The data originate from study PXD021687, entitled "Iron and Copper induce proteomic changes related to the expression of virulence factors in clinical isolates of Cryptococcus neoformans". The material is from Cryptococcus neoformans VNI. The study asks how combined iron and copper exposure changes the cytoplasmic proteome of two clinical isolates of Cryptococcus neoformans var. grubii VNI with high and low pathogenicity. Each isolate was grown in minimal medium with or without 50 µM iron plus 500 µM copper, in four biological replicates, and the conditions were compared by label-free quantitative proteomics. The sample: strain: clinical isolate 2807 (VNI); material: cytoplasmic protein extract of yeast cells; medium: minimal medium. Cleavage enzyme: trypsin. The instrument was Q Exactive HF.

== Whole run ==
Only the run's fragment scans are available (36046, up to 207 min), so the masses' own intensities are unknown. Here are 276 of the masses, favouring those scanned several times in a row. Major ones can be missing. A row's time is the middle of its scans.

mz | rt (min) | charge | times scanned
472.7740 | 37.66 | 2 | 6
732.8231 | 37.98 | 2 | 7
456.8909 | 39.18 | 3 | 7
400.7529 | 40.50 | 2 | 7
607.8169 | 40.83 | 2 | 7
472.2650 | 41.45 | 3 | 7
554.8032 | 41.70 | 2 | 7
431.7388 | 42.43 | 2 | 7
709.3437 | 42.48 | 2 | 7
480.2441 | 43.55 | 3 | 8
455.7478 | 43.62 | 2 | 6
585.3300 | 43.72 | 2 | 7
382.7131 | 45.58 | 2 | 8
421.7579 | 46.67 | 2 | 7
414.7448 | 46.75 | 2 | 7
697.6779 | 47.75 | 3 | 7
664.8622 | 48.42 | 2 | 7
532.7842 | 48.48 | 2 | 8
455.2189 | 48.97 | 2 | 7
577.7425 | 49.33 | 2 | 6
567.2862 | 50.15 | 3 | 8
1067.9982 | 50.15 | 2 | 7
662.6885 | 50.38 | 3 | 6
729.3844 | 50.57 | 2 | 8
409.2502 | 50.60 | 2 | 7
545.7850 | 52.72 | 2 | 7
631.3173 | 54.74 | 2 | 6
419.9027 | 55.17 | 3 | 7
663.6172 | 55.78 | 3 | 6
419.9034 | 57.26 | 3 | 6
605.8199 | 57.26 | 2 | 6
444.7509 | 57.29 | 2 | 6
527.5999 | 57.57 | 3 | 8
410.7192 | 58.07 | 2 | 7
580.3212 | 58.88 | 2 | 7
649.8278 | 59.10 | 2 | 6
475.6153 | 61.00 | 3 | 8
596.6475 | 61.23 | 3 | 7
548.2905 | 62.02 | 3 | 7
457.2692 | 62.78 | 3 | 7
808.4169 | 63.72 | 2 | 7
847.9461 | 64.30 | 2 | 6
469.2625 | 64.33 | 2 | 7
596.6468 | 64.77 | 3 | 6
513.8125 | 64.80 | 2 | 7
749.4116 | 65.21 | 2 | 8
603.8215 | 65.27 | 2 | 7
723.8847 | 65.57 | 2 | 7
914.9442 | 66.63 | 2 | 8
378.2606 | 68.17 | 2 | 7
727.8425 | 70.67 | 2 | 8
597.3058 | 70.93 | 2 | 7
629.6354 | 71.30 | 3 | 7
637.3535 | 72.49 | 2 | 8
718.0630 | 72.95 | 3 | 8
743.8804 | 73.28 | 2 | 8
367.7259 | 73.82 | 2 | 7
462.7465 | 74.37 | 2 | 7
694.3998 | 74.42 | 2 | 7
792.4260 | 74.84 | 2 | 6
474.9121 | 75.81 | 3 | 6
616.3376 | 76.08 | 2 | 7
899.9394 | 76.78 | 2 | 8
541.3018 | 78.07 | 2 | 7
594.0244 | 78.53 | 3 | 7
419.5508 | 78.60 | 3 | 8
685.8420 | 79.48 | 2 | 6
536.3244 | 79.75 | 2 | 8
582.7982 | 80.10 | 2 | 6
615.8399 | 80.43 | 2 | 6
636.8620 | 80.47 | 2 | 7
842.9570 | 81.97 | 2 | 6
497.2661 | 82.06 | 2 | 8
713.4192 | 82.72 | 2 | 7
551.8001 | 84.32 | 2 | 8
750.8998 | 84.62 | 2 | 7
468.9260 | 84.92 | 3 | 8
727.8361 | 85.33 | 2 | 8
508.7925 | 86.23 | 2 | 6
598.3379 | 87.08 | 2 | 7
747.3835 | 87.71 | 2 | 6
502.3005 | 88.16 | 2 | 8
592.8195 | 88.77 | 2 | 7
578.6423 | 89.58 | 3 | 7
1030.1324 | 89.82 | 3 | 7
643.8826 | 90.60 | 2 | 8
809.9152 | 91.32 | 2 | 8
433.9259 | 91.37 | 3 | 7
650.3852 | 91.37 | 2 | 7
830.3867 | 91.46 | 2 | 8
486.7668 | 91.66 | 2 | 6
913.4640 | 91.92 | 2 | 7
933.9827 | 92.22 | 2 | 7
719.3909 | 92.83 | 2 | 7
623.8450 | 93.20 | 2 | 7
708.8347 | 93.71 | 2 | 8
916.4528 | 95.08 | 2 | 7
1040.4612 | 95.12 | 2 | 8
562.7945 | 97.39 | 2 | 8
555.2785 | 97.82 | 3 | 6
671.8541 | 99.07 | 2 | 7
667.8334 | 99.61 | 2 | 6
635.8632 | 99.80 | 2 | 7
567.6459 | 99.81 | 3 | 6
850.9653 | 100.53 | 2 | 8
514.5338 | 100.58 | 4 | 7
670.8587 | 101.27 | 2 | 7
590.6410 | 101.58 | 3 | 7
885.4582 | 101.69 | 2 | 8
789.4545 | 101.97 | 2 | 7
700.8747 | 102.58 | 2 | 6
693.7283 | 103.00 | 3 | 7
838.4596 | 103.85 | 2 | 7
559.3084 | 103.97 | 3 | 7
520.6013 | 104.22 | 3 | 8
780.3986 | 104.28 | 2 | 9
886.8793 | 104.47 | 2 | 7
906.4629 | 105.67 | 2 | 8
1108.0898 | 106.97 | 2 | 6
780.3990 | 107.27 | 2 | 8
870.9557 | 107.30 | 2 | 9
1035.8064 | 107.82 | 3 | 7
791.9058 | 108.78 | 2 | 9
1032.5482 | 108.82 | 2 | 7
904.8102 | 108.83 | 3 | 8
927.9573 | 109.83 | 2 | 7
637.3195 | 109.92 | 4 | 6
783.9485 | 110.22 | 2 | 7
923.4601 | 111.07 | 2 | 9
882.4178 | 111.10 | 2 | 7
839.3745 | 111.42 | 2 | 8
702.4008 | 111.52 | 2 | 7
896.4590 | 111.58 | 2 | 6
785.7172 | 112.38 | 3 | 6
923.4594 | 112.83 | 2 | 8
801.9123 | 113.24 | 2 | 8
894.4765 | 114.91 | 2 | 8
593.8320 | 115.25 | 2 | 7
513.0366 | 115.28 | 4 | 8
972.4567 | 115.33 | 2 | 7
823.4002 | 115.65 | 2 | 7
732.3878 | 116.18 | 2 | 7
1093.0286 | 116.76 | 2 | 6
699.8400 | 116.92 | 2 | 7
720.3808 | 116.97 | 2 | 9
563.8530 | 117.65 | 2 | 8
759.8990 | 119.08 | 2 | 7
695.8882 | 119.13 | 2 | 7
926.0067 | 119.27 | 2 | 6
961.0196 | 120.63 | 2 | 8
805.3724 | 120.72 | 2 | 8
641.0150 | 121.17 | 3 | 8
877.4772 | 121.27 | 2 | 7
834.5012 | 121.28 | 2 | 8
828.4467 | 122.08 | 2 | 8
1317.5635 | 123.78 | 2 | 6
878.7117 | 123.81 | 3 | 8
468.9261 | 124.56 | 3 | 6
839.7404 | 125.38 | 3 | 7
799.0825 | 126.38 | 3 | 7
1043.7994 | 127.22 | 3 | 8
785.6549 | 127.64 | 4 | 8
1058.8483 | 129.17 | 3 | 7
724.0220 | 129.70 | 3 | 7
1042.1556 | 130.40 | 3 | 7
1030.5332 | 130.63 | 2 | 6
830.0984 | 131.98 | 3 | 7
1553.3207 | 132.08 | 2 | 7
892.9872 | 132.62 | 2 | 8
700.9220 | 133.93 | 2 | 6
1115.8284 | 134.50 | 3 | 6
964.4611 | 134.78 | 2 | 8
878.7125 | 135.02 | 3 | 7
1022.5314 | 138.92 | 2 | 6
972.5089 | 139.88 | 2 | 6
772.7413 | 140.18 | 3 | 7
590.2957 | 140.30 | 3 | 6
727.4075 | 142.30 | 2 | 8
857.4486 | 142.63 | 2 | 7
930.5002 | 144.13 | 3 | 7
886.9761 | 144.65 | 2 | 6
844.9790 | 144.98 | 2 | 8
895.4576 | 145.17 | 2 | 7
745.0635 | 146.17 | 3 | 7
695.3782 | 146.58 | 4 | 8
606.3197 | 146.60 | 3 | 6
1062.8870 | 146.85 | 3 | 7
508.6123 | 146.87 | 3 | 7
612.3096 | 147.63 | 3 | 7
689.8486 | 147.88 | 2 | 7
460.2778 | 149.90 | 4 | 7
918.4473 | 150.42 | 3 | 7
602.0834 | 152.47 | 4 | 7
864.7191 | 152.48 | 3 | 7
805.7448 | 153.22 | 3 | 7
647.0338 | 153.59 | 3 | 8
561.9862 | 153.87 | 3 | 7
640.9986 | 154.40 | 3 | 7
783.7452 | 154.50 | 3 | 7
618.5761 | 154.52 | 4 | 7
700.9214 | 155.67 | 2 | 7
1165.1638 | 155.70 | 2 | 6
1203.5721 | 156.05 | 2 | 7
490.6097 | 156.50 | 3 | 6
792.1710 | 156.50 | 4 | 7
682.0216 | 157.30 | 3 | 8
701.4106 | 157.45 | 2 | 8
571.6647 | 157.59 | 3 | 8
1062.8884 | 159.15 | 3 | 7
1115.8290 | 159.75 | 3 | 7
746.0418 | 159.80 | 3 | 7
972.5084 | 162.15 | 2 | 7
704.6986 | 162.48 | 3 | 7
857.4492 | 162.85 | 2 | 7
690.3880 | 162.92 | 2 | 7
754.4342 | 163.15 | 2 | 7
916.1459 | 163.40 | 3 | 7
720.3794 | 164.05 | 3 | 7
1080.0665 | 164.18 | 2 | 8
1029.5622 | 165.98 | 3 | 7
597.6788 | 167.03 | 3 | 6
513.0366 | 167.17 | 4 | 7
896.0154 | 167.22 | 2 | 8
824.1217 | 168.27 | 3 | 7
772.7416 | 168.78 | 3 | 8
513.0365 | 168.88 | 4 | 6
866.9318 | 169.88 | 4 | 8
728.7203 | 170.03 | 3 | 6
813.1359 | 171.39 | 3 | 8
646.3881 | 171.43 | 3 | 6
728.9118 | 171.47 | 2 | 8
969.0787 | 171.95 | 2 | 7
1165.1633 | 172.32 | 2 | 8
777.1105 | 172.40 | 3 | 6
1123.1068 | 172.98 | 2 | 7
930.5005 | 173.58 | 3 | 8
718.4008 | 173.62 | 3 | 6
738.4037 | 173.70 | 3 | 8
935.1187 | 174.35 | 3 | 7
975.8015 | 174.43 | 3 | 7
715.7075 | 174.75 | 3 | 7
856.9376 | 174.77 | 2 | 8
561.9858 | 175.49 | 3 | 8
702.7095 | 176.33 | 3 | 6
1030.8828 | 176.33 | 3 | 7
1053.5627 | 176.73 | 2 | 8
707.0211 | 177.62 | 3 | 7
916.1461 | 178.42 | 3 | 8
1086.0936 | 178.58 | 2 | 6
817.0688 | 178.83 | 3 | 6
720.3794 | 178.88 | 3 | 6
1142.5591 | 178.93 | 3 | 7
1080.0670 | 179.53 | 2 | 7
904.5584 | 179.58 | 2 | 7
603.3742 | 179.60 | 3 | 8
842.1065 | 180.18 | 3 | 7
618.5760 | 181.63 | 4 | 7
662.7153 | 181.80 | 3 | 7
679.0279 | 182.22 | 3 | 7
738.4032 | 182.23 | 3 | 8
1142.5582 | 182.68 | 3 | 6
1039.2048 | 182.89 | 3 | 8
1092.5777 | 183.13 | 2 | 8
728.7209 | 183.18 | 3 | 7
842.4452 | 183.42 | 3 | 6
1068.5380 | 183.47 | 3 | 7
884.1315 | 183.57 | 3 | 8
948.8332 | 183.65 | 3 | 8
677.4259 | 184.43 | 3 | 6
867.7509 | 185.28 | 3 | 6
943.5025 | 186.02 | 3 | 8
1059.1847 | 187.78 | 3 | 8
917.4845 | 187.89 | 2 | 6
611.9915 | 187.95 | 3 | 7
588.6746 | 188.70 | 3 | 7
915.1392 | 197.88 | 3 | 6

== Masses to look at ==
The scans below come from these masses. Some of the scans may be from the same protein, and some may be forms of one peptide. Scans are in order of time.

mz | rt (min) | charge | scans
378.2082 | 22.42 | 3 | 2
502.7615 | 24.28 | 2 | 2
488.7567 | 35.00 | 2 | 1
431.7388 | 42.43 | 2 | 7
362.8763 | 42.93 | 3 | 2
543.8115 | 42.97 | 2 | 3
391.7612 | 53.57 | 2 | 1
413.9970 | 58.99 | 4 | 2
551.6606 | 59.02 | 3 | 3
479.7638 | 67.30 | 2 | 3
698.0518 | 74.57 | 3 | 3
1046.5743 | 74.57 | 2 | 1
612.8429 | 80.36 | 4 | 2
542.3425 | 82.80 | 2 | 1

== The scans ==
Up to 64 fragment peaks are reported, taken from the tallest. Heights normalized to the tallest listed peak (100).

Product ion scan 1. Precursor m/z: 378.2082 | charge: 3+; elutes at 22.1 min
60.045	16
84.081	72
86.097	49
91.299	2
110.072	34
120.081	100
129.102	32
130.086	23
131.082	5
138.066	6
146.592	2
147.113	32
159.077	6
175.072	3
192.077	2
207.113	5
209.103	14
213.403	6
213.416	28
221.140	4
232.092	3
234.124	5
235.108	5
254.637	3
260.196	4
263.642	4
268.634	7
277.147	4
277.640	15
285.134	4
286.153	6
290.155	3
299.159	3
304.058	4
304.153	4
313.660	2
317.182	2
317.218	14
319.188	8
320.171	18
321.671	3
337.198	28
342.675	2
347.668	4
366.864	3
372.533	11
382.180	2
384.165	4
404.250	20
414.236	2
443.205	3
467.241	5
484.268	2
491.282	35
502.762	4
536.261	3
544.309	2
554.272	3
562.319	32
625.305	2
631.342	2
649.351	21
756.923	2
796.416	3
Ion assignments: y1 147.11, y2 260.20, y3 317.22, y4 404.25, y5 491.28, y6 562.32, y7 649.35, y8 796.42, y9²⁺ 467.24, y10²⁺ 502.76, b3 337.20, b4 484.27, b5²⁺ 286.15, b6²⁺ 321.67, y1-H2O 129.10, y1-NH3 130.09, y6-H2O 544.31, y7-H2O 631.34, b3-H2O 319.19, b3-NH3 320.17, b4-NH3²⁺ 234.12, b5-NH3 554.27, b5-H2O²⁺ 277.15, b5-NH3²⁺ 277.64, b6-NH3 625.31, precursor-NH3³⁺ 372.53, internal-SA-CO 131.08, internal-SA 159.08, internal-SS 175.07, internal-FS-CO 207.11, internal-AH 209.10, internal-SSG 232.09, internal-FS 235.11, internal-HF 285.13, internal-AHFS 443.21, Imm-S 60.05, Imm-K-NH3 84.08, Imm-L/I 86.10, Imm-H 110.07, Imm-F 120.08
Sequence: KAHFSASSGLK
Chance of being right: 99%
From: Large subunit ribosomal protein L24 (CNAG_04021, J9VPA5)

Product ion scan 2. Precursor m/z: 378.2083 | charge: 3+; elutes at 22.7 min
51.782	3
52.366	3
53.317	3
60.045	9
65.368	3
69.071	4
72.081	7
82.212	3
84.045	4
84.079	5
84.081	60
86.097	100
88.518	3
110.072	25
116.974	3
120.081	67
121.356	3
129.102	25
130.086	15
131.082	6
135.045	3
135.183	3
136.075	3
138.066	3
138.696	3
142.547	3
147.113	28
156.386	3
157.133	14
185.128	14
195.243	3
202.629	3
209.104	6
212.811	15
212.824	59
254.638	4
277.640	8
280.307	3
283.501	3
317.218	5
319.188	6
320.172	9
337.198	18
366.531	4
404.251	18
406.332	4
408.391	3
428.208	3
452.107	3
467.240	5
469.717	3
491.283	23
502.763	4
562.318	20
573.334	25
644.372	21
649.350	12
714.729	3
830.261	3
The same precursor as scan 1. Shared peaks include scan 1's y1, y3, y4, y5, y6, y7, y9²⁺ and y10²⁺.
Ion assignments: y1 147.11, y3 317.22, y4 404.25, y4²⁺ 202.63, y5 491.28, y6 562.32, y7 649.35, y9²⁺ 467.24, y10²⁺ 502.76, b3 337.20, y1-H2O 129.10, y1-NH3 130.09, b3-H2O 319.19, b3-NH3 320.17, b5-NH3²⁺ 277.64, b9-H2O²⁺ 428.21, internal-AH 209.10, Imm-S 60.05, Imm-K-NH3 84.08, Imm-L/I 86.10, Imm-H 110.07, Imm-F 120.08
Sequence: KAHFSASSGLK
Chance of being right: 99%
From: Large subunit ribosomal protein L24 (CNAG_04021, J9VPA5)

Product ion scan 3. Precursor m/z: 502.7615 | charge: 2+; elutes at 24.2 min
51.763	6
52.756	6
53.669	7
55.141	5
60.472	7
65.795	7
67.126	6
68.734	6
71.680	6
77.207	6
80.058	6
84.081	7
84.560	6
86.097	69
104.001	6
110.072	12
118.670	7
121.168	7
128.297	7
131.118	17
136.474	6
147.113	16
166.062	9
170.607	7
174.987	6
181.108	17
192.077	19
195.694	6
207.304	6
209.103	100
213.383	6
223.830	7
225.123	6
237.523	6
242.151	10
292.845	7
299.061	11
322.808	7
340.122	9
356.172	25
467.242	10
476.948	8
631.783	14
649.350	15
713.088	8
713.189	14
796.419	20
Against scan 1, this peptide measures about 128.09 Da lighter. Recurring here: that scan's y1, y7, y8 and y9²⁺. Shifted by that mass: scan 1's b3 to 209.10 (b2 here), b4 to 356.17 (b3 here).
Ion assignments: y1 147.11, y7 649.35, y8 796.42, y9²⁺ 467.24, b2 209.10, b3 356.17, a2 181.11, Imm-K-NH3 84.08, Imm-L/I 86.10, Imm-H 110.07
Sequence: AHFSASSGLK
Chance of being right: 90%
From: Large subunit ribosomal protein L24 (CNAG_04021, J9VPA5)

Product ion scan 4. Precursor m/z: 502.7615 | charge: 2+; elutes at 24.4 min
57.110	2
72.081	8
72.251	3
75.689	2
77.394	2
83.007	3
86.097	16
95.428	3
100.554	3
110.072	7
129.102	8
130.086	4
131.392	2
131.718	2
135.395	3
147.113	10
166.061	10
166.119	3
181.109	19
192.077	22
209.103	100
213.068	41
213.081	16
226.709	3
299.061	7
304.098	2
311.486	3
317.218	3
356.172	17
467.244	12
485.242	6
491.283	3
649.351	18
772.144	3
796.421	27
The same precursor as scan 3 and at about the same time. Recurring here: scan 3's b2, b3, y1, y7, y8 and y9²⁺.
Ion assignments: y1 147.11, y3 317.22, y5 491.28, y7 649.35, y8 796.42, y9²⁺ 467.24, b2 209.10, b3 356.17, y1-H2O 129.10, y1-NH3 130.09, a2 181.11, Imm-L/I 86.10, Imm-H 110.07
Sequence: AHFSASSGLK
Chance of being right: 99%
From: Large subunit ribosomal protein L24 (CNAG_04021, J9VPA5)

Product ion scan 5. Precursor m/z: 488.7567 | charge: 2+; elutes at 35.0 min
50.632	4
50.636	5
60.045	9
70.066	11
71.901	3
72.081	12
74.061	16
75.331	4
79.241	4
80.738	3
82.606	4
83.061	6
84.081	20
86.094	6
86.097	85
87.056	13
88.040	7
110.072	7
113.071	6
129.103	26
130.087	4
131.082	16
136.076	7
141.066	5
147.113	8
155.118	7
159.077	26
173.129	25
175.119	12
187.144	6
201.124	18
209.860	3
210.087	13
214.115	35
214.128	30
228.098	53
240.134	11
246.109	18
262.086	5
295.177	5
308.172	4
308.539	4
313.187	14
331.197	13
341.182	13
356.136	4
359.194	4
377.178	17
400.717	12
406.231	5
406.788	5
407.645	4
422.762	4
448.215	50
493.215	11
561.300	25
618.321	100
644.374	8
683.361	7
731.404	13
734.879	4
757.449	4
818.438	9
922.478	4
Ion assignments: y1 175.12, y3 377.18, y4 448.22, y5 561.30, y6 618.32, y7 731.40, y8 818.44, b2 159.08, b3 246.11, b4 359.19, y8-H2O²⁺ 400.72, b2-H2O 141.07, b3-H2O 228.10, b4-H2O 341.18, a2 131.08, a4 331.20, internal-SL-CO 173.13, internal-SL 201.12, Imm-S 60.05, Imm-L/I 86.10, Imm-D 88.04
Sequence: ASSLGLASDR
Chance of being right: 99%
From: Large subunit ribosomal protein L24 (CNAG_04021, J9VPA5)

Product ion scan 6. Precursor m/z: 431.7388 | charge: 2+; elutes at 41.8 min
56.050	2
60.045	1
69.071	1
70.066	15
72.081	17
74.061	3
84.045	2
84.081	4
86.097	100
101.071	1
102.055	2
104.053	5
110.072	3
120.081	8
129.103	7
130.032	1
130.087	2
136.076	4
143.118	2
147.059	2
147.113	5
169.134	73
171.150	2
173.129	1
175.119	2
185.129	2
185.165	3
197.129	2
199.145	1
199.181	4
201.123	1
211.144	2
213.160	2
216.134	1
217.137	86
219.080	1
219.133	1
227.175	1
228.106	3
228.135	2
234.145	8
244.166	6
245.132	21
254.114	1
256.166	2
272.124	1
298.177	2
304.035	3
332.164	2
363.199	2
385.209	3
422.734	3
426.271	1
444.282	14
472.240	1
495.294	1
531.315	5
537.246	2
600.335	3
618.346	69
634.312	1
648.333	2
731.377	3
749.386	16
Ion assignments: y1 147.11, y2 234.15, y4 444.28, y5 531.32, y6 618.35, y7 749.39, b2 245.13, b3 332.16, y1-H2O 129.10, y1-NH3 130.09, y2-H2O 216.13, y4-H2O 426.27, y6-H2O 600.34, y7-H2O 731.38, a2 217.14, precursor-H2O²⁺ 422.73, internal-LS-CO 173.13, internal-LS 201.12, internal-PL 211.14, internal-MS 219.08, internal-SSP-H2O 254.11, internal-SSP 272.12, internal-SPL 298.18, internal-SSPL 385.21, Imm-S 60.05, Imm-P 70.07, Imm-K-NH3 84.08, Imm-L/I 86.10, Imm-M 104.05
Sequence: LMSSPLSK
Chance of being right: 99%
From: Large subunit ribosomal protein L24 (CNAG_04021, J9VPA5)

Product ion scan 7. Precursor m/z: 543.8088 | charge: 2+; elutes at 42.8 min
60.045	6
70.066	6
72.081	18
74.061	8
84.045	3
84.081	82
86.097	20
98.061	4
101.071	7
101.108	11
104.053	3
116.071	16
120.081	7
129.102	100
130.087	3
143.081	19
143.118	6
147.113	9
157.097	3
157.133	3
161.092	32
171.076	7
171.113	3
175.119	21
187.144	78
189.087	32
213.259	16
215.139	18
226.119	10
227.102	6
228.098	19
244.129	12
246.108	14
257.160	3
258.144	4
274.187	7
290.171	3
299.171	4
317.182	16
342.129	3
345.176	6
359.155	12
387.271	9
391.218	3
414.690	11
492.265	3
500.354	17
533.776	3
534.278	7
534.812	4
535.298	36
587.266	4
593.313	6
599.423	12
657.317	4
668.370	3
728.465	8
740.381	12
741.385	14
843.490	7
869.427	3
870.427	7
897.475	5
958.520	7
Ion assignments: y1 175.12, y2 274.19, y3 387.27, y4 500.35, y5 599.42, y6 728.47, y7 843.49, y8 958.52, b2 244.13, b3 359.16, b5 587.27, y2-NH3 257.16, b2-H2O 226.12, b2-NH3 227.10, b3-NH3 342.13, a1 101.11, precursor-NH3²⁺ 535.30, Imm-V 72.08, Imm-E-H2O 84.05, Imm-K-NH3 84.08, Imm-L/I 86.10
Sequence: KDDEVLIVR
Chance of being right: 99%
From: Large subunit ribosomal protein L24 (CNAG_04021, J9VPA5)

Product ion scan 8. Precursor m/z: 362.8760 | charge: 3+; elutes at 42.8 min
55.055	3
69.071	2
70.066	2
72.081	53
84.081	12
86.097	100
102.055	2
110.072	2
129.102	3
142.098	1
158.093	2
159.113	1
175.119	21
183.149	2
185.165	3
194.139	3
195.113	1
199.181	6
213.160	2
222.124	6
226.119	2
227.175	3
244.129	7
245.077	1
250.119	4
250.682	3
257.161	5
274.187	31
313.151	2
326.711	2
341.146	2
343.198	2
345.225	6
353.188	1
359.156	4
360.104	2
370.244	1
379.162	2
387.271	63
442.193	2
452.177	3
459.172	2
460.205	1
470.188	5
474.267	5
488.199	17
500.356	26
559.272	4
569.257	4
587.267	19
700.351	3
Same neutral mass as scan 7, in a different charge state and at about the same time. The peaks in common include that scan's b2, b3, b5, y1, y2, y3 and y4.
Ion assignments: y1 175.12, y2 274.19, y3 387.27, y3²⁺ 194.14, y4 500.36, y4²⁺ 250.68, b2 244.13, b3 359.16, b4 488.20, b5 587.27, b6 700.35, y1-NH3 158.09, y2-NH3 257.16, y3-NH3 370.24, b2-H2O 226.12, b3-H2O 341.15, b4-H2O 470.19, b5-H2O 569.26, a4 460.21, a5 559.27, internal-VL-CO 185.17, internal-LI-CO 199.18, internal-VL 213.16, internal-LI 227.18, internal-DE 245.08, internal-DDE 360.10, internal-DDEV 459.17, Imm-V 72.08, Imm-K-NH3 84.08, Imm-L/I 86.10, Imm-E 102.06
Sequence: KDDEVLIVR
Chance of being right: 99%
From: Large subunit ribosomal protein L24 (CNAG_04021, J9VPA5)

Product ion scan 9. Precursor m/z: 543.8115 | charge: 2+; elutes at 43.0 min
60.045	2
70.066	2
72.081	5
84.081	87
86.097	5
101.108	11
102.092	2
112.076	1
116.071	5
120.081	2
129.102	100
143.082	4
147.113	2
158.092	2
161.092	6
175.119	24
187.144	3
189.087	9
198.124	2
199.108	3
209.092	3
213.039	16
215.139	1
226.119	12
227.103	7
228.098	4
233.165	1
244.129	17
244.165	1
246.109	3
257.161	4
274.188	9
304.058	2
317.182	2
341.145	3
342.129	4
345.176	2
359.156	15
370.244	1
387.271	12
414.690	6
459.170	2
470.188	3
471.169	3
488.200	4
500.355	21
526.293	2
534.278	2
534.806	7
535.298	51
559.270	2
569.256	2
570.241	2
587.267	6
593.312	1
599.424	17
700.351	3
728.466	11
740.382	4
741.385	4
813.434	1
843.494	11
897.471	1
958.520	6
The same neutral mass as scan 8, at another charge and at about the same time. The peaks in common include that scan's b3, b4, b5, b6, y1, y2, y3 and y4.
Ion assignments: y1 175.12, y2 274.19, y3 387.27, y4 500.36, y5 599.42, y6 728.47, y7 843.49, y8 958.52, b2 244.13, b3 359.16, b4 488.20, b5 587.27, b6 700.35, b7 813.43, y1-NH3 158.09, y2-NH3 257.16, y3-NH3 370.24, b2-H2O 226.12, b2-NH3 227.10, b3-H2O 341.15, b3-NH3 342.13, b4-H2O 470.19, b4-NH3 471.17, b5-H2O 569.26, b5-NH3 570.24, a1 101.11, a5 559.27, precursor-H2O²⁺ 534.81, precursor-NH3²⁺ 535.30, internal-DDEV 459.17, Imm-V 72.08, Imm-K-NH3 84.08, Imm-L/I 86.10
Sequence: KDDEVLIVR
Chance of being right: 99%
From: Large subunit ribosomal protein L24 (CNAG_04021, J9VPA5)

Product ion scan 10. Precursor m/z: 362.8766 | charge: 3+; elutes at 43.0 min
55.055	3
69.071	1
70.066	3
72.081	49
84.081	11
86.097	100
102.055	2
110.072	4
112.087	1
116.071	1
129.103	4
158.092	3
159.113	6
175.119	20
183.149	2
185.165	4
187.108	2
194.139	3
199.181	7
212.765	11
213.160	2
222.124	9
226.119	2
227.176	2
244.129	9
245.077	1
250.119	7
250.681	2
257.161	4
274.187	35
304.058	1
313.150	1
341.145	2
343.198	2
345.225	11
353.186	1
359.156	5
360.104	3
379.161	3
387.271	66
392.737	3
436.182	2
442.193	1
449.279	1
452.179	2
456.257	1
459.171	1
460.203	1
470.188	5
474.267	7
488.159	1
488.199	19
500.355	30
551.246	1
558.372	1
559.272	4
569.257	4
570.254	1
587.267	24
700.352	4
Same neutral mass as scan 9, in a different charge state and at about the same time. Shared peaks include that scan's b3, b4, b5, b6, y1, y2, y3 and y4.
Ion assignments: y1 175.12, y2 274.19, y3 387.27, y3²⁺ 194.14, y4 500.36, y4²⁺ 250.68, b2 244.13, b3 359.16, b4 488.20, b5 587.27, b6 700.35, y1-NH3 158.09, y2-NH3 257.16, b2-H2O 226.12, b3-H2O 341.15, b4-H2O 470.19, b5-H2O 569.26, a4 460.20, a5 559.27, internal-VL-CO 185.17, internal-LI-CO 199.18, internal-VL 213.16, internal-LI 227.18, internal-DE 245.08, internal-DDE 360.10, internal-DDEV 459.17, Imm-V 72.08, Imm-K-NH3 84.08, Imm-L/I 86.10, Imm-E 102.06, Imm-R-NH3 112.09
Sequence: KDDEVLIVR
Chance of being right: 99%
From: Large subunit ribosomal protein L24 (CNAG_04021, J9VPA5)

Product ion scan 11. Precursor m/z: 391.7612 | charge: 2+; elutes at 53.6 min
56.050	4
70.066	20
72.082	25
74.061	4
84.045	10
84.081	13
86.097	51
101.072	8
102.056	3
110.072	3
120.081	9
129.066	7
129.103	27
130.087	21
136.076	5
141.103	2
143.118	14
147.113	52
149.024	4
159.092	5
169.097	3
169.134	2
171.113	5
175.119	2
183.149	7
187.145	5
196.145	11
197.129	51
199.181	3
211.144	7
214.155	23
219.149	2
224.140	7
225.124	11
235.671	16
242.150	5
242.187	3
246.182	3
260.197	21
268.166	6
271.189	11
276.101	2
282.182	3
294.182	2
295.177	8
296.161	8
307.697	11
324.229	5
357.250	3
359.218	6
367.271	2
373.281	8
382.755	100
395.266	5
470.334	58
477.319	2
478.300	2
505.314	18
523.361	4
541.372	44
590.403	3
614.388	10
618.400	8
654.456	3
Ion assignments: y1 147.11, y2 260.20, y3 373.28, y4 470.33, y4²⁺ 235.67, y5 541.37, y5²⁺ 271.19, y6 654.46, b2 242.15, y1-H2O 129.10, y1-NH3 130.09, y2-H2O 242.19, b2-H2O 224.14, b2-NH3 225.12, b3-H2O 295.18, b3-NH3 296.16, b5-H2O 505.31, b6-H2O 618.40, a1 101.07, a2 214.16, precursor-H2O²⁺ 382.76, internal-AP-CO 141.10, internal-AP 169.10, internal-PL-CO 183.15, internal-PL 211.14, internal-IAP 282.18, internal-PLL 324.23, internal-IAPL 395.27, Imm-P 70.07, Imm-Q-NH3 84.05, Imm-K-NH3 84.08, Imm-L/I 86.10
Sequence: QIAPLLK
Chance of being right: 99%
From: Exopolyphosphatase (CNAG_04354, J9VZB5)

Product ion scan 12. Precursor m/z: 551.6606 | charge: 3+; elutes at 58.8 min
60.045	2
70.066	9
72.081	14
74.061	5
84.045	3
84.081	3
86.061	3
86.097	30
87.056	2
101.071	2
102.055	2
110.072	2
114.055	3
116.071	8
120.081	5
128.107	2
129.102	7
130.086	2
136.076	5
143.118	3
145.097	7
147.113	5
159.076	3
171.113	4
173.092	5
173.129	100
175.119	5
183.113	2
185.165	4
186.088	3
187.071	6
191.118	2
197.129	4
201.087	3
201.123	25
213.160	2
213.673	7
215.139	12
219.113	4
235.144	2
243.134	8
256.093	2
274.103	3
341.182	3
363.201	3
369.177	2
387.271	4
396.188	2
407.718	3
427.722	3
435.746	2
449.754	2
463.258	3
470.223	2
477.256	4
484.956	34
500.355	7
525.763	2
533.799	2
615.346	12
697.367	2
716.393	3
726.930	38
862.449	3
Against scan 9, this peptide measures about 566.35 Da heavier. Shared peaks include that scan's y1, y3 and y4.
Ion assignments: y1 175.12, y3 387.27, y4 500.36, y12²⁺ 726.93, y12³⁺ 484.96, b2 201.12, b8²⁺ 463.26, b2-H2O 183.11, a1 60.05, a2 173.13, internal-VL-CO 185.17, internal-VL 213.16, Imm-P 70.07, Imm-V 72.08, Imm-E-H2O 84.05, Imm-K-NH3 84.08, Imm-L/I 86.10, Imm-E 102.06
Sequence: SIPIRKDDEVLIVR
Chance of being right: 90%
From: Large subunit ribosomal protein L24 (CNAG_04021, J9VPA5)

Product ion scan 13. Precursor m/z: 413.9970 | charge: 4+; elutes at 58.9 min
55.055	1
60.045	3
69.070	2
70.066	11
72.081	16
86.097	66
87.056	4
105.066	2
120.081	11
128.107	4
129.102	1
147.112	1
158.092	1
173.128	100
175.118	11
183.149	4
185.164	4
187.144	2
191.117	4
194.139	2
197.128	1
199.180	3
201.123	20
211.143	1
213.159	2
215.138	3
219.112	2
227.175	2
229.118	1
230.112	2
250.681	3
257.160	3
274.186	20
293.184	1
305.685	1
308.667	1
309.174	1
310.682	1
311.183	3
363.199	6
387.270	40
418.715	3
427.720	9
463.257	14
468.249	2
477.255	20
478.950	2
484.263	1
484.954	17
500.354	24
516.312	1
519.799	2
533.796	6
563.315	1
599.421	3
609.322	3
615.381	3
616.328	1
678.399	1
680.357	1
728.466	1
Same neutral mass as scan 12, at another charge and at about the same time. The peaks in common include scan 12's b2, b8²⁺, y1, y3, y4 and y12³⁺.
Ion assignments: y1 175.12, y2 274.19, y3 387.27, y3²⁺ 194.14, y4 500.35, y4²⁺ 250.68, y5 599.42, y6 728.47, y11²⁺ 678.40, y12³⁺ 484.95, b2 201.12, b8²⁺ 463.26, b8³⁺ 309.17, y1-NH3 158.09, y2-NH3 257.16, a1 60.05, a2 173.13, internal-IP-CO 183.15, internal-VL-CO 185.16, internal-LI-CO 199.18, internal-IP 211.14, internal-VL 213.16, internal-LI 227.18, internal-EV 229.12, Imm-P 70.07, Imm-V 72.08, Imm-L/I 86.10
Sequence: SIPIRKDDEVLIVR
Chance of being right: 99%
From: Large subunit ribosomal protein L24 (CNAG_04021, J9VPA5)

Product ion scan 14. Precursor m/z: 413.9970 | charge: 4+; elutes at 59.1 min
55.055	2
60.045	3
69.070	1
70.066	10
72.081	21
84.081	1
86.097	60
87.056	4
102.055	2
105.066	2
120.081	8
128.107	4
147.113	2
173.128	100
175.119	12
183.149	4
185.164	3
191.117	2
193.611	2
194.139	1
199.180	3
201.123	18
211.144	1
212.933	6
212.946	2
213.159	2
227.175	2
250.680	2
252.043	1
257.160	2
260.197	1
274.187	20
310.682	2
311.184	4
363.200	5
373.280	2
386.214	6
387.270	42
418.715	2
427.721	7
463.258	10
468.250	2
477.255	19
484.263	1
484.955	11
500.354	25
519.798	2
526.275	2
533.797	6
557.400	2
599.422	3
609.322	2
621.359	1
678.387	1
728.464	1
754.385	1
Same precursor as scan 13 and at about the same time. Recurring here: that scan's y2, y3, y3²⁺, y4, y4²⁺, y5, y6 and y12³⁺.
Ion assignments: y1 175.12, y2 274.19, y3 387.27, y3²⁺ 194.14, y4 500.35, y4²⁺ 250.68, y5 599.42, y6 728.46, y12³⁺ 484.96, b2 201.12, b8²⁺ 463.26, y2-NH3 257.16, a1 60.05, a2 173.13, internal-IP-CO 183.15, internal-VL-CO 185.16, internal-LI-CO 199.18, internal-IP 211.14, internal-VL 213.16, internal-LI 227.18, Imm-P 70.07, Imm-V 72.08, Imm-K-NH3 84.08, Imm-L/I 86.10, Imm-E 102.06
Sequence: SIPIRKDDEVLIVR
Chance of being right: 99%
From: Large subunit ribosomal protein L24 (CNAG_04021, J9VPA5)

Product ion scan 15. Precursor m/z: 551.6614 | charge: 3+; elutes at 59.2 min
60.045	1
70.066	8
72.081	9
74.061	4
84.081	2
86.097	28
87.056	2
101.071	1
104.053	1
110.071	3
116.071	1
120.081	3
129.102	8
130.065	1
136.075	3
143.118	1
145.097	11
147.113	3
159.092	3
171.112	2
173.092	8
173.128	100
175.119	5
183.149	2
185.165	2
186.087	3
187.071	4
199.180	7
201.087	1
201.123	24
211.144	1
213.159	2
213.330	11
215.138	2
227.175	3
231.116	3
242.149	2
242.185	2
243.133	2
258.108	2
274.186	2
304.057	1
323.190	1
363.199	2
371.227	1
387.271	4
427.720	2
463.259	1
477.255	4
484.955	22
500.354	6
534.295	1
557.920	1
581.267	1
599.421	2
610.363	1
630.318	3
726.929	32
The same precursor as scan 12 and at about the same time. The peaks in common include that scan's b2, b8²⁺, y1, y3, y4, y12²⁺ and y12³⁺.
Ion assignments: y1 175.12, y2 274.19, y3 387.27, y4 500.35, y5 599.42, y12²⁺ 726.93, y12³⁺ 484.96, b2 201.12, b8²⁺ 463.26, a1 60.05, a2 173.13, internal-IP-CO 183.15, internal-VL-CO 185.17, internal-LI-CO 199.18, internal-IP 211.14, internal-VL 213.16, internal-LI 227.18, internal-PIRKD 610.36, Imm-P 70.07, Imm-V 72.08, Imm-K-NH3 84.08, Imm-L/I 86.10
Sequence: SIPIRKDDEVLIVR
Chance of being right: 99%
From: Large subunit ribosomal protein L24 (CNAG_04021, J9VPA5)

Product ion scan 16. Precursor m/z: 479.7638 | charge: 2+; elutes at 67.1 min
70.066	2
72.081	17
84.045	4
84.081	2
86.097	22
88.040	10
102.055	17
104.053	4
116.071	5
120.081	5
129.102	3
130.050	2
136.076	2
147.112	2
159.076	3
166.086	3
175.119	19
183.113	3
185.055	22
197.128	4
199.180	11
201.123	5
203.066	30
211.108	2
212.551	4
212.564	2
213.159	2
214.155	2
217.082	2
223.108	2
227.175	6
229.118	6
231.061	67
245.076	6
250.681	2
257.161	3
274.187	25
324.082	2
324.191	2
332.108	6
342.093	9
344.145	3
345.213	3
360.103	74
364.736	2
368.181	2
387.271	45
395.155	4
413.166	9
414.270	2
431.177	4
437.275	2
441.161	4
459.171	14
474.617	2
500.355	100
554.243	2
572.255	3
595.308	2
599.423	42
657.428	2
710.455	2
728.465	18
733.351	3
Against scan 7, this peptide measures about 128.09 Da lighter. Shared peaks include scan 7's y1, y2, y3, y4, y5 and y6. Moved by the same mass: scan 7's b3 to 231.06 (b2 here), b5 to 459.17 (b4 here).
Ion assignments: y1 175.12, y2 274.19, y3 387.27, y4 500.36, y4²⁺ 250.68, y5 599.42, y6 728.47, y6²⁺ 364.74, b2 231.06, b3 360.10, b4 459.17, b5 572.26, y2-NH3 257.16, y6-H2O 710.46, b3-H2O 342.09, b4-H2O 441.16, b5-H2O 554.24, a1 88.04, a2 203.07, a3 332.11, a4 431.18, internal-LI-CO 199.18, internal-EV-CO 201.12, internal-EV-H2O 211.11, internal-VL 213.16, internal-DE-CO 217.08, internal-LI 227.18, internal-EV 229.12, internal-DE 245.08, internal-DEV 344.15, Imm-V 72.08, Imm-E-H2O 84.05, Imm-L/I 86.10, Imm-E 102.06
Sequence: DDEVLIVR
Chance of being right: 99%
From: Large subunit ribosomal protein L24 (CNAG_04021, J9VPA5)

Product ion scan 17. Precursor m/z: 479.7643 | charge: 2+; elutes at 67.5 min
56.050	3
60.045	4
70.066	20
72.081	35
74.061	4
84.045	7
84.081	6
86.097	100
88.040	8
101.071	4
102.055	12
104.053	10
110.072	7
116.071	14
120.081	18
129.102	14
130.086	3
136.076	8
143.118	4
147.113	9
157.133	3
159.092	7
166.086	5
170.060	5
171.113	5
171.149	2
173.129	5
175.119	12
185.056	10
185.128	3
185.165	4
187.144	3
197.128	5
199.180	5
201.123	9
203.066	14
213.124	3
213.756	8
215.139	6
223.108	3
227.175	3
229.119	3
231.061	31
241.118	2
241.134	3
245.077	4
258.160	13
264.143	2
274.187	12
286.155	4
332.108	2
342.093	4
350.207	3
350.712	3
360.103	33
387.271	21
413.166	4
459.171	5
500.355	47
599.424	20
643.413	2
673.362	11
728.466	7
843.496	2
Same precursor as scan 16 and at about the same time. Shared peaks include scan 16's b3, b4, y1, y2, y3, y4, y5 and y6.
Ion assignments: y1 175.12, y2 274.19, y3 387.27, y4 500.36, y5 599.42, y6 728.47, y7 843.50, b2 231.06, b3 360.10, b4 459.17, b3-H2O 342.09, a1 88.04, a2 203.07, a3 332.11, internal-LI-CO 199.18, internal-EV-CO 201.12, internal-LI 227.18, internal-EV 229.12, internal-DE 245.08, Imm-V 72.08, Imm-E-H2O 84.05, Imm-L/I 86.10, Imm-E 102.06
Sequence: DDEVLIVR
Chance of being right: 99%
From: Large subunit ribosomal protein L24 (CNAG_04021, J9VPA5)

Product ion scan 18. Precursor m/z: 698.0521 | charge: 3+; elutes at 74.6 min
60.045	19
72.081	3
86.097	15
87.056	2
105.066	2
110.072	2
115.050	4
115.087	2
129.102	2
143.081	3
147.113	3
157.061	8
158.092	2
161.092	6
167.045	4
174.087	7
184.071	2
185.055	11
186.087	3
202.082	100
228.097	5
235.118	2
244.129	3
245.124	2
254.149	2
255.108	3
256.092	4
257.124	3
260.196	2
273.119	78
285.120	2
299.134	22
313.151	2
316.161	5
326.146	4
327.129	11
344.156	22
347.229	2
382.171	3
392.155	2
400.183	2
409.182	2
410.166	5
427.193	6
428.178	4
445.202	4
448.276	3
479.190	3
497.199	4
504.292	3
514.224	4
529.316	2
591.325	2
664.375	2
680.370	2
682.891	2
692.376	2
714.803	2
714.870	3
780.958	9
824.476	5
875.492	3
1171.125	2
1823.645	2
Ion assignments: y1 147.11, y2 260.20, y3 347.23, y4 448.28, y10²⁺ 529.32, y13²⁺ 682.89, y15²⁺ 780.96, y16²⁺ 824.48, b2 202.08, b3 273.12, b4 344.16, b5 445.20, y1-H2O 129.10, b2-H2O 184.07, b2-NH3 185.06, b3-H2O 255.11, b3-NH3 256.09, b4-H2O 326.15, b4-NH3 327.13, b5-H2O 427.19, b5-NH3 428.18, b6-H2O 514.22, a1 60.05, a2 174.09, a3 245.12, a4 316.16, precursor-NH3³⁺ 692.38, internal-AA-CO 115.09, internal-AA 143.08, internal-NA-CO 158.09, internal-NA 186.09, internal-HP 235.12, internal-AAT 244.13, internal-PVG 254.15, internal-NAA 257.12, internal-PSN 299.13, internal-PVGIH 504.29, Imm-V 72.08, Imm-L/I 86.10, Imm-N 87.06, Imm-H 110.07
Sequence: SNAATSPVGIHPSNVVITSLK
Chance of being right: 99%
From: Large subunit ribosomal protein L24 (CNAG_04021, J9VPA5)

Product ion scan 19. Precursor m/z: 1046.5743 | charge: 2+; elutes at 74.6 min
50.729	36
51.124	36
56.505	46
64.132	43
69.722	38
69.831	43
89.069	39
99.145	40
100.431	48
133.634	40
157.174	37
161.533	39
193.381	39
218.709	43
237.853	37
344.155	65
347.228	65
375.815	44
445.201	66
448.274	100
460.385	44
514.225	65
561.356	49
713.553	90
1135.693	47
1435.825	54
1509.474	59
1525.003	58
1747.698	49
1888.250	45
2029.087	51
The same neutral mass as scan 18, in a different charge state and at about the same time. Shared peaks include that scan's b4, b5, y3 and y4.
Ion assignments: y3 347.23, y4 448.27, y5 561.36, b4 344.16, b5 445.20, b6-H2O 514.23
Sequence: SNAATSPVGIHPSNVVITSLK
Chance of being right: 90%
From: Large subunit ribosomal protein L24 (CNAG_04021, J9VPA5)

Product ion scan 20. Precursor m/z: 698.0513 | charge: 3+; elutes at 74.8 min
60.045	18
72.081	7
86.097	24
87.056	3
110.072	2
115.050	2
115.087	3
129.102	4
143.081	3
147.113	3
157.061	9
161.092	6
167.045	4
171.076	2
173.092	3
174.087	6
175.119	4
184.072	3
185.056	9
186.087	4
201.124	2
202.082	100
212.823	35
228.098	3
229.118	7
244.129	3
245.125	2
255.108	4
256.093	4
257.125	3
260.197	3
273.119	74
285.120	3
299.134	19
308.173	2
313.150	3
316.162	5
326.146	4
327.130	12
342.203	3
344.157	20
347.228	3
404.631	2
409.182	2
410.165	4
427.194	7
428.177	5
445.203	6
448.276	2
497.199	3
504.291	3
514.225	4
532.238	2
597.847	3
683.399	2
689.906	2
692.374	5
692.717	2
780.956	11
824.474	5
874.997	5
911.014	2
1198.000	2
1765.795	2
The same neutral mass as scan 19, in a different charge state and at about the same time. Recurring here: that scan's b4, b5, y3 and y4.
Ion assignments: y1 147.11, y2 260.20, y3 347.23, y4 448.28, y11²⁺ 597.85, y15²⁺ 780.96, y16²⁺ 824.47, y17²⁺ 875.00, b2 202.08, b3 273.12, b4 344.16, b5 445.20, b6 532.24, y1-H2O 129.10, b2-H2O 184.07, b2-NH3 185.06, b3-H2O 255.11, b3-NH3 256.09, b4-H2O 326.15, b4-NH3 327.13, b5-H2O 427.19, b5-NH3 428.18, b6-H2O 514.23, a1 60.05, a2 174.09, a3 245.13, a4 316.16, precursor-NH3³⁺ 692.37, internal-AA-CO 115.09, internal-AA 143.08, internal-AT 173.09, internal-NA 186.09, internal-SL 201.12, internal-AAT 244.13, internal-NAA 257.13, internal-PSN 299.13, internal-GIH 308.17, internal-PVGIH 504.29, Imm-V 72.08, Imm-L/I 86.10, Imm-N 87.06, Imm-H 110.07
Sequence: SNAATSPVGIHPSNVVITSLK
Chance of being right: 99%
From: Large subunit ribosomal protein L24 (CNAG_04021, J9VPA5)

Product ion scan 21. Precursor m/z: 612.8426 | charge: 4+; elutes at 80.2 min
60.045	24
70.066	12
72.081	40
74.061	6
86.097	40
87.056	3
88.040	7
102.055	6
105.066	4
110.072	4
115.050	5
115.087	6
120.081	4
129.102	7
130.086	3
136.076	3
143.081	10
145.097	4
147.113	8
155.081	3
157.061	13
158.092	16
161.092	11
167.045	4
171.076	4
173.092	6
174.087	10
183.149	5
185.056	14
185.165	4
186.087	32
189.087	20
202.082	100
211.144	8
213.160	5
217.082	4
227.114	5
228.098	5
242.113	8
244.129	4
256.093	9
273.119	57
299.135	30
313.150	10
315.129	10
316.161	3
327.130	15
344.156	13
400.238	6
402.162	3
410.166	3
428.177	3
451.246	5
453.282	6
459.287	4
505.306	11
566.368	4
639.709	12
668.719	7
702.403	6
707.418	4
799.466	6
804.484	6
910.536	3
Against scan 18, the neutral mass is about 356.21 Da heavier. The peaks in common include that scan's b2, b3, b4 and y1. Shifted by that mass, divided by the ion's charge: scan 18's y4 to 804.48 (y7 here), y10²⁺ to 707.42 (y13²⁺ here).
Ion assignments: y1 147.11, y1²⁺ 74.06, y7 804.48, y8²⁺ 459.29, y13²⁺ 707.42, y17²⁺ 910.54, y18³⁺ 639.71, y19³⁺ 668.72, y20³⁺ 702.40, b2 202.08, b3 273.12, b4 344.16, y1-H2O 129.10, y1-NH3 130.09, y2-H2O 244.13, b2-NH3 185.06, b3-NH3 256.09, b4-NH3 327.13, b5-NH3 428.18, a1 60.05, a2 174.09, a4 316.16, internal-AA-CO 115.09, internal-AA 143.08, internal-AT-CO 145.10, internal-AT-H2O 155.08, internal-NA-CO 158.09, internal-TS-CO 161.09, internal-TS-H2O 171.08, internal-AT 173.09, internal-VI-CO 185.17, internal-NA 186.09, internal-TS 189.09, internal-VI 213.16, internal-PSN 299.14, Imm-P 70.07, Imm-V 72.08, Imm-L/I 86.10, Imm-N 87.06, Imm-D 88.04, Imm-H 110.07
Sequence: SNAATSPVGIHPSNVVITSLKLDK
Chance of being right: 90%
From: Large subunit ribosomal protein L24 (CNAG_04021, J9VPA5)

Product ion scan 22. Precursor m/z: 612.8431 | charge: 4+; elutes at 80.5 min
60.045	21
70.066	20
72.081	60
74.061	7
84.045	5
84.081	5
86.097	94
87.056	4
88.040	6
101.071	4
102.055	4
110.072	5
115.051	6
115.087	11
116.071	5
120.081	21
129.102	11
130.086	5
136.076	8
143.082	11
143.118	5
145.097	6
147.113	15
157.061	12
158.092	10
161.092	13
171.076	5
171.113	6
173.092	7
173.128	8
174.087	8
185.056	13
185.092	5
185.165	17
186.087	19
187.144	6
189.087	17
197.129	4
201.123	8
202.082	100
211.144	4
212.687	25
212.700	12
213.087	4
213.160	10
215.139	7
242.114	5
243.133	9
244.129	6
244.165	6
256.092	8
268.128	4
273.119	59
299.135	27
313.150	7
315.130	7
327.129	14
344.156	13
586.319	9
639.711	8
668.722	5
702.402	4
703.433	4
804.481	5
Same precursor as scan 21 and at about the same time. Shared peaks include that scan's b3, b4, y1, y1²⁺, y7, y18³⁺, y19³⁺ and y20³⁺.
Ion assignments: y1 147.11, y1²⁺ 74.06, y6 703.43, y7 804.48, y18³⁺ 639.71, y19³⁺ 668.72, y20³⁺ 702.40, b2 202.08, b3 273.12, b4 344.16, y1-H2O 129.10, y1-NH3 130.09, y2-H2O 244.13, b2-NH3 185.06, b3-NH3 256.09, b4-NH3 327.13, a1 60.05, a2 174.09, internal-AA-CO 115.09, internal-AA 143.08, internal-GI-CO 143.12, internal-AT-CO 145.10, internal-NA-CO 158.09, internal-TS-CO 161.09, internal-TS-H2O 171.08, internal-GI 171.11, internal-AT 173.09, internal-SL-CO 173.13, internal-SP 185.09, internal-VI-CO 185.17, internal-NA 186.09, internal-IT-CO 187.14, internal-TS 189.09, internal-PV 197.13, internal-SL 201.12, internal-VI 213.16, internal-IT 215.14, internal-PSN 299.14, Imm-P 70.07, Imm-V 72.08, Imm-K-NH3 84.08, Imm-L/I 86.10, Imm-N 87.06, Imm-D 88.04, Imm-H 110.07
Sequence: SNAATSPVGIHPSNVVITSLKLDK
Chance of being right: 90%
From: Large subunit ribosomal protein L24 (CNAG_04021, J9VPA5)

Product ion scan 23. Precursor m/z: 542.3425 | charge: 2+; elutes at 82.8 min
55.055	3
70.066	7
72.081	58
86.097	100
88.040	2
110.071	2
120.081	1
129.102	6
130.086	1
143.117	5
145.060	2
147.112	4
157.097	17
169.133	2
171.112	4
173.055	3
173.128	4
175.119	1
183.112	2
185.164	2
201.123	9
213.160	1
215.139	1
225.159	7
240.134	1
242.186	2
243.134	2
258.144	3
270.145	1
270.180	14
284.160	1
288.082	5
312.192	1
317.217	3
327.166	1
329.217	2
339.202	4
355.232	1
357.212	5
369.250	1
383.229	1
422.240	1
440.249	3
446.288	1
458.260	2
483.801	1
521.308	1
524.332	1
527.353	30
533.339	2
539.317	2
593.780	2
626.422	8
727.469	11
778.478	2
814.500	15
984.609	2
Ion assignments: y1 147.11, y3 317.22, y5 527.35, y6 626.42, y7 727.47, y8 814.50, y10 984.61, b2 157.10, b3 270.18, b4 357.21, b5 458.26, y1-NH3 130.09, y7-H2O²⁺ 355.23, y10-H2O²⁺ 483.80, b4-H2O 339.20, b5-H2O 440.25, b6-H2O 539.32, a2 129.10, a3 242.19, a4 329.22, precursor-H2O²⁺ 533.34, internal-GL-CO 143.12, internal-GL 171.11, internal-LS-CO 173.13, internal-LS-H2O 183.11, internal-LS 201.12, internal-GLS-H2O 240.13, internal-GLS 258.14, Imm-P 70.07, Imm-V 72.08, Imm-L/I 86.10
Sequence: VGLSTVPLGLK
Chance of being right: 99%
From: Exopolyphosphatase (CNAG_04354, J9VZB5)

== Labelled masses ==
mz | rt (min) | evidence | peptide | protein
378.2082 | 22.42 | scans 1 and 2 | KAHFSASSGLK | Large subunit ribosomal protein L24 (J9VPA5)
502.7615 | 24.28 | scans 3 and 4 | AHFSASSGLK | Large subunit ribosomal protein L24 (J9VPA5)
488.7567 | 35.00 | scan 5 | ASSLGLASDR | Large subunit ribosomal protein L24 (J9VPA5)
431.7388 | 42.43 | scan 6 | LMSSPLSK | Large subunit ribosomal protein L24 (J9VPA5)
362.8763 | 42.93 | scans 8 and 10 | KDDEVLIVR | Large subunit ribosomal protein L24 (J9VPA5)
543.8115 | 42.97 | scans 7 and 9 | KDDEVLIVR | Large subunit ribosomal protein L24 (J9VPA5)
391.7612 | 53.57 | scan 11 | QIAPLLK | Exopolyphosphatase (J9VZB5)
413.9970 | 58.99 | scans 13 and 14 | SIPIRKDDEVLIVR | Large subunit ribosomal protein L24 (J9VPA5)
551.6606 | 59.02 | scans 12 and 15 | SIPIRKDDEVLIVR | Large subunit ribosomal protein L24 (J9VPA5)
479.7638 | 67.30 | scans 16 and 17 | DDEVLIVR | Large subunit ribosomal protein L24 (J9VPA5)
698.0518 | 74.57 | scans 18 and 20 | SNAATSPVGIHPSNVVITSLK | Large subunit ribosomal protein L24 (J9VPA5)
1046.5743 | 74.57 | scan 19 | SNAATSPVGIHPSNVVITSLK | Large subunit ribosomal protein L24 (J9VPA5)
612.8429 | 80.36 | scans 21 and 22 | SNAATSPVGIHPSNVVITSLKLDK | Large subunit ribosomal protein L24 (J9VPA5)
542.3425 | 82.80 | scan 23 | VGLSTVPLGLK | Exopolyphosphatase (J9VZB5)

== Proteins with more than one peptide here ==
- Scans 1, 2, 3, 4, 5, 6, 7, 8, 9, 10, 12, 13, 14, 15, 16, 17, 18, 19, 20, 21 and 22: 9 peptides of Large subunit ribosomal protein L24 (CNAG_04021, J9VPA5). These scans cover residues 2-11, 16-26, 29-36, 46-59 and 89-112 of its 133 residues.
- Scans 11 and 23: 2 peptides of Exopolyphosphatase (CNAG_04354, J9VZB5). These scans cover residues 365-375 and 489-495 of its 502 residues.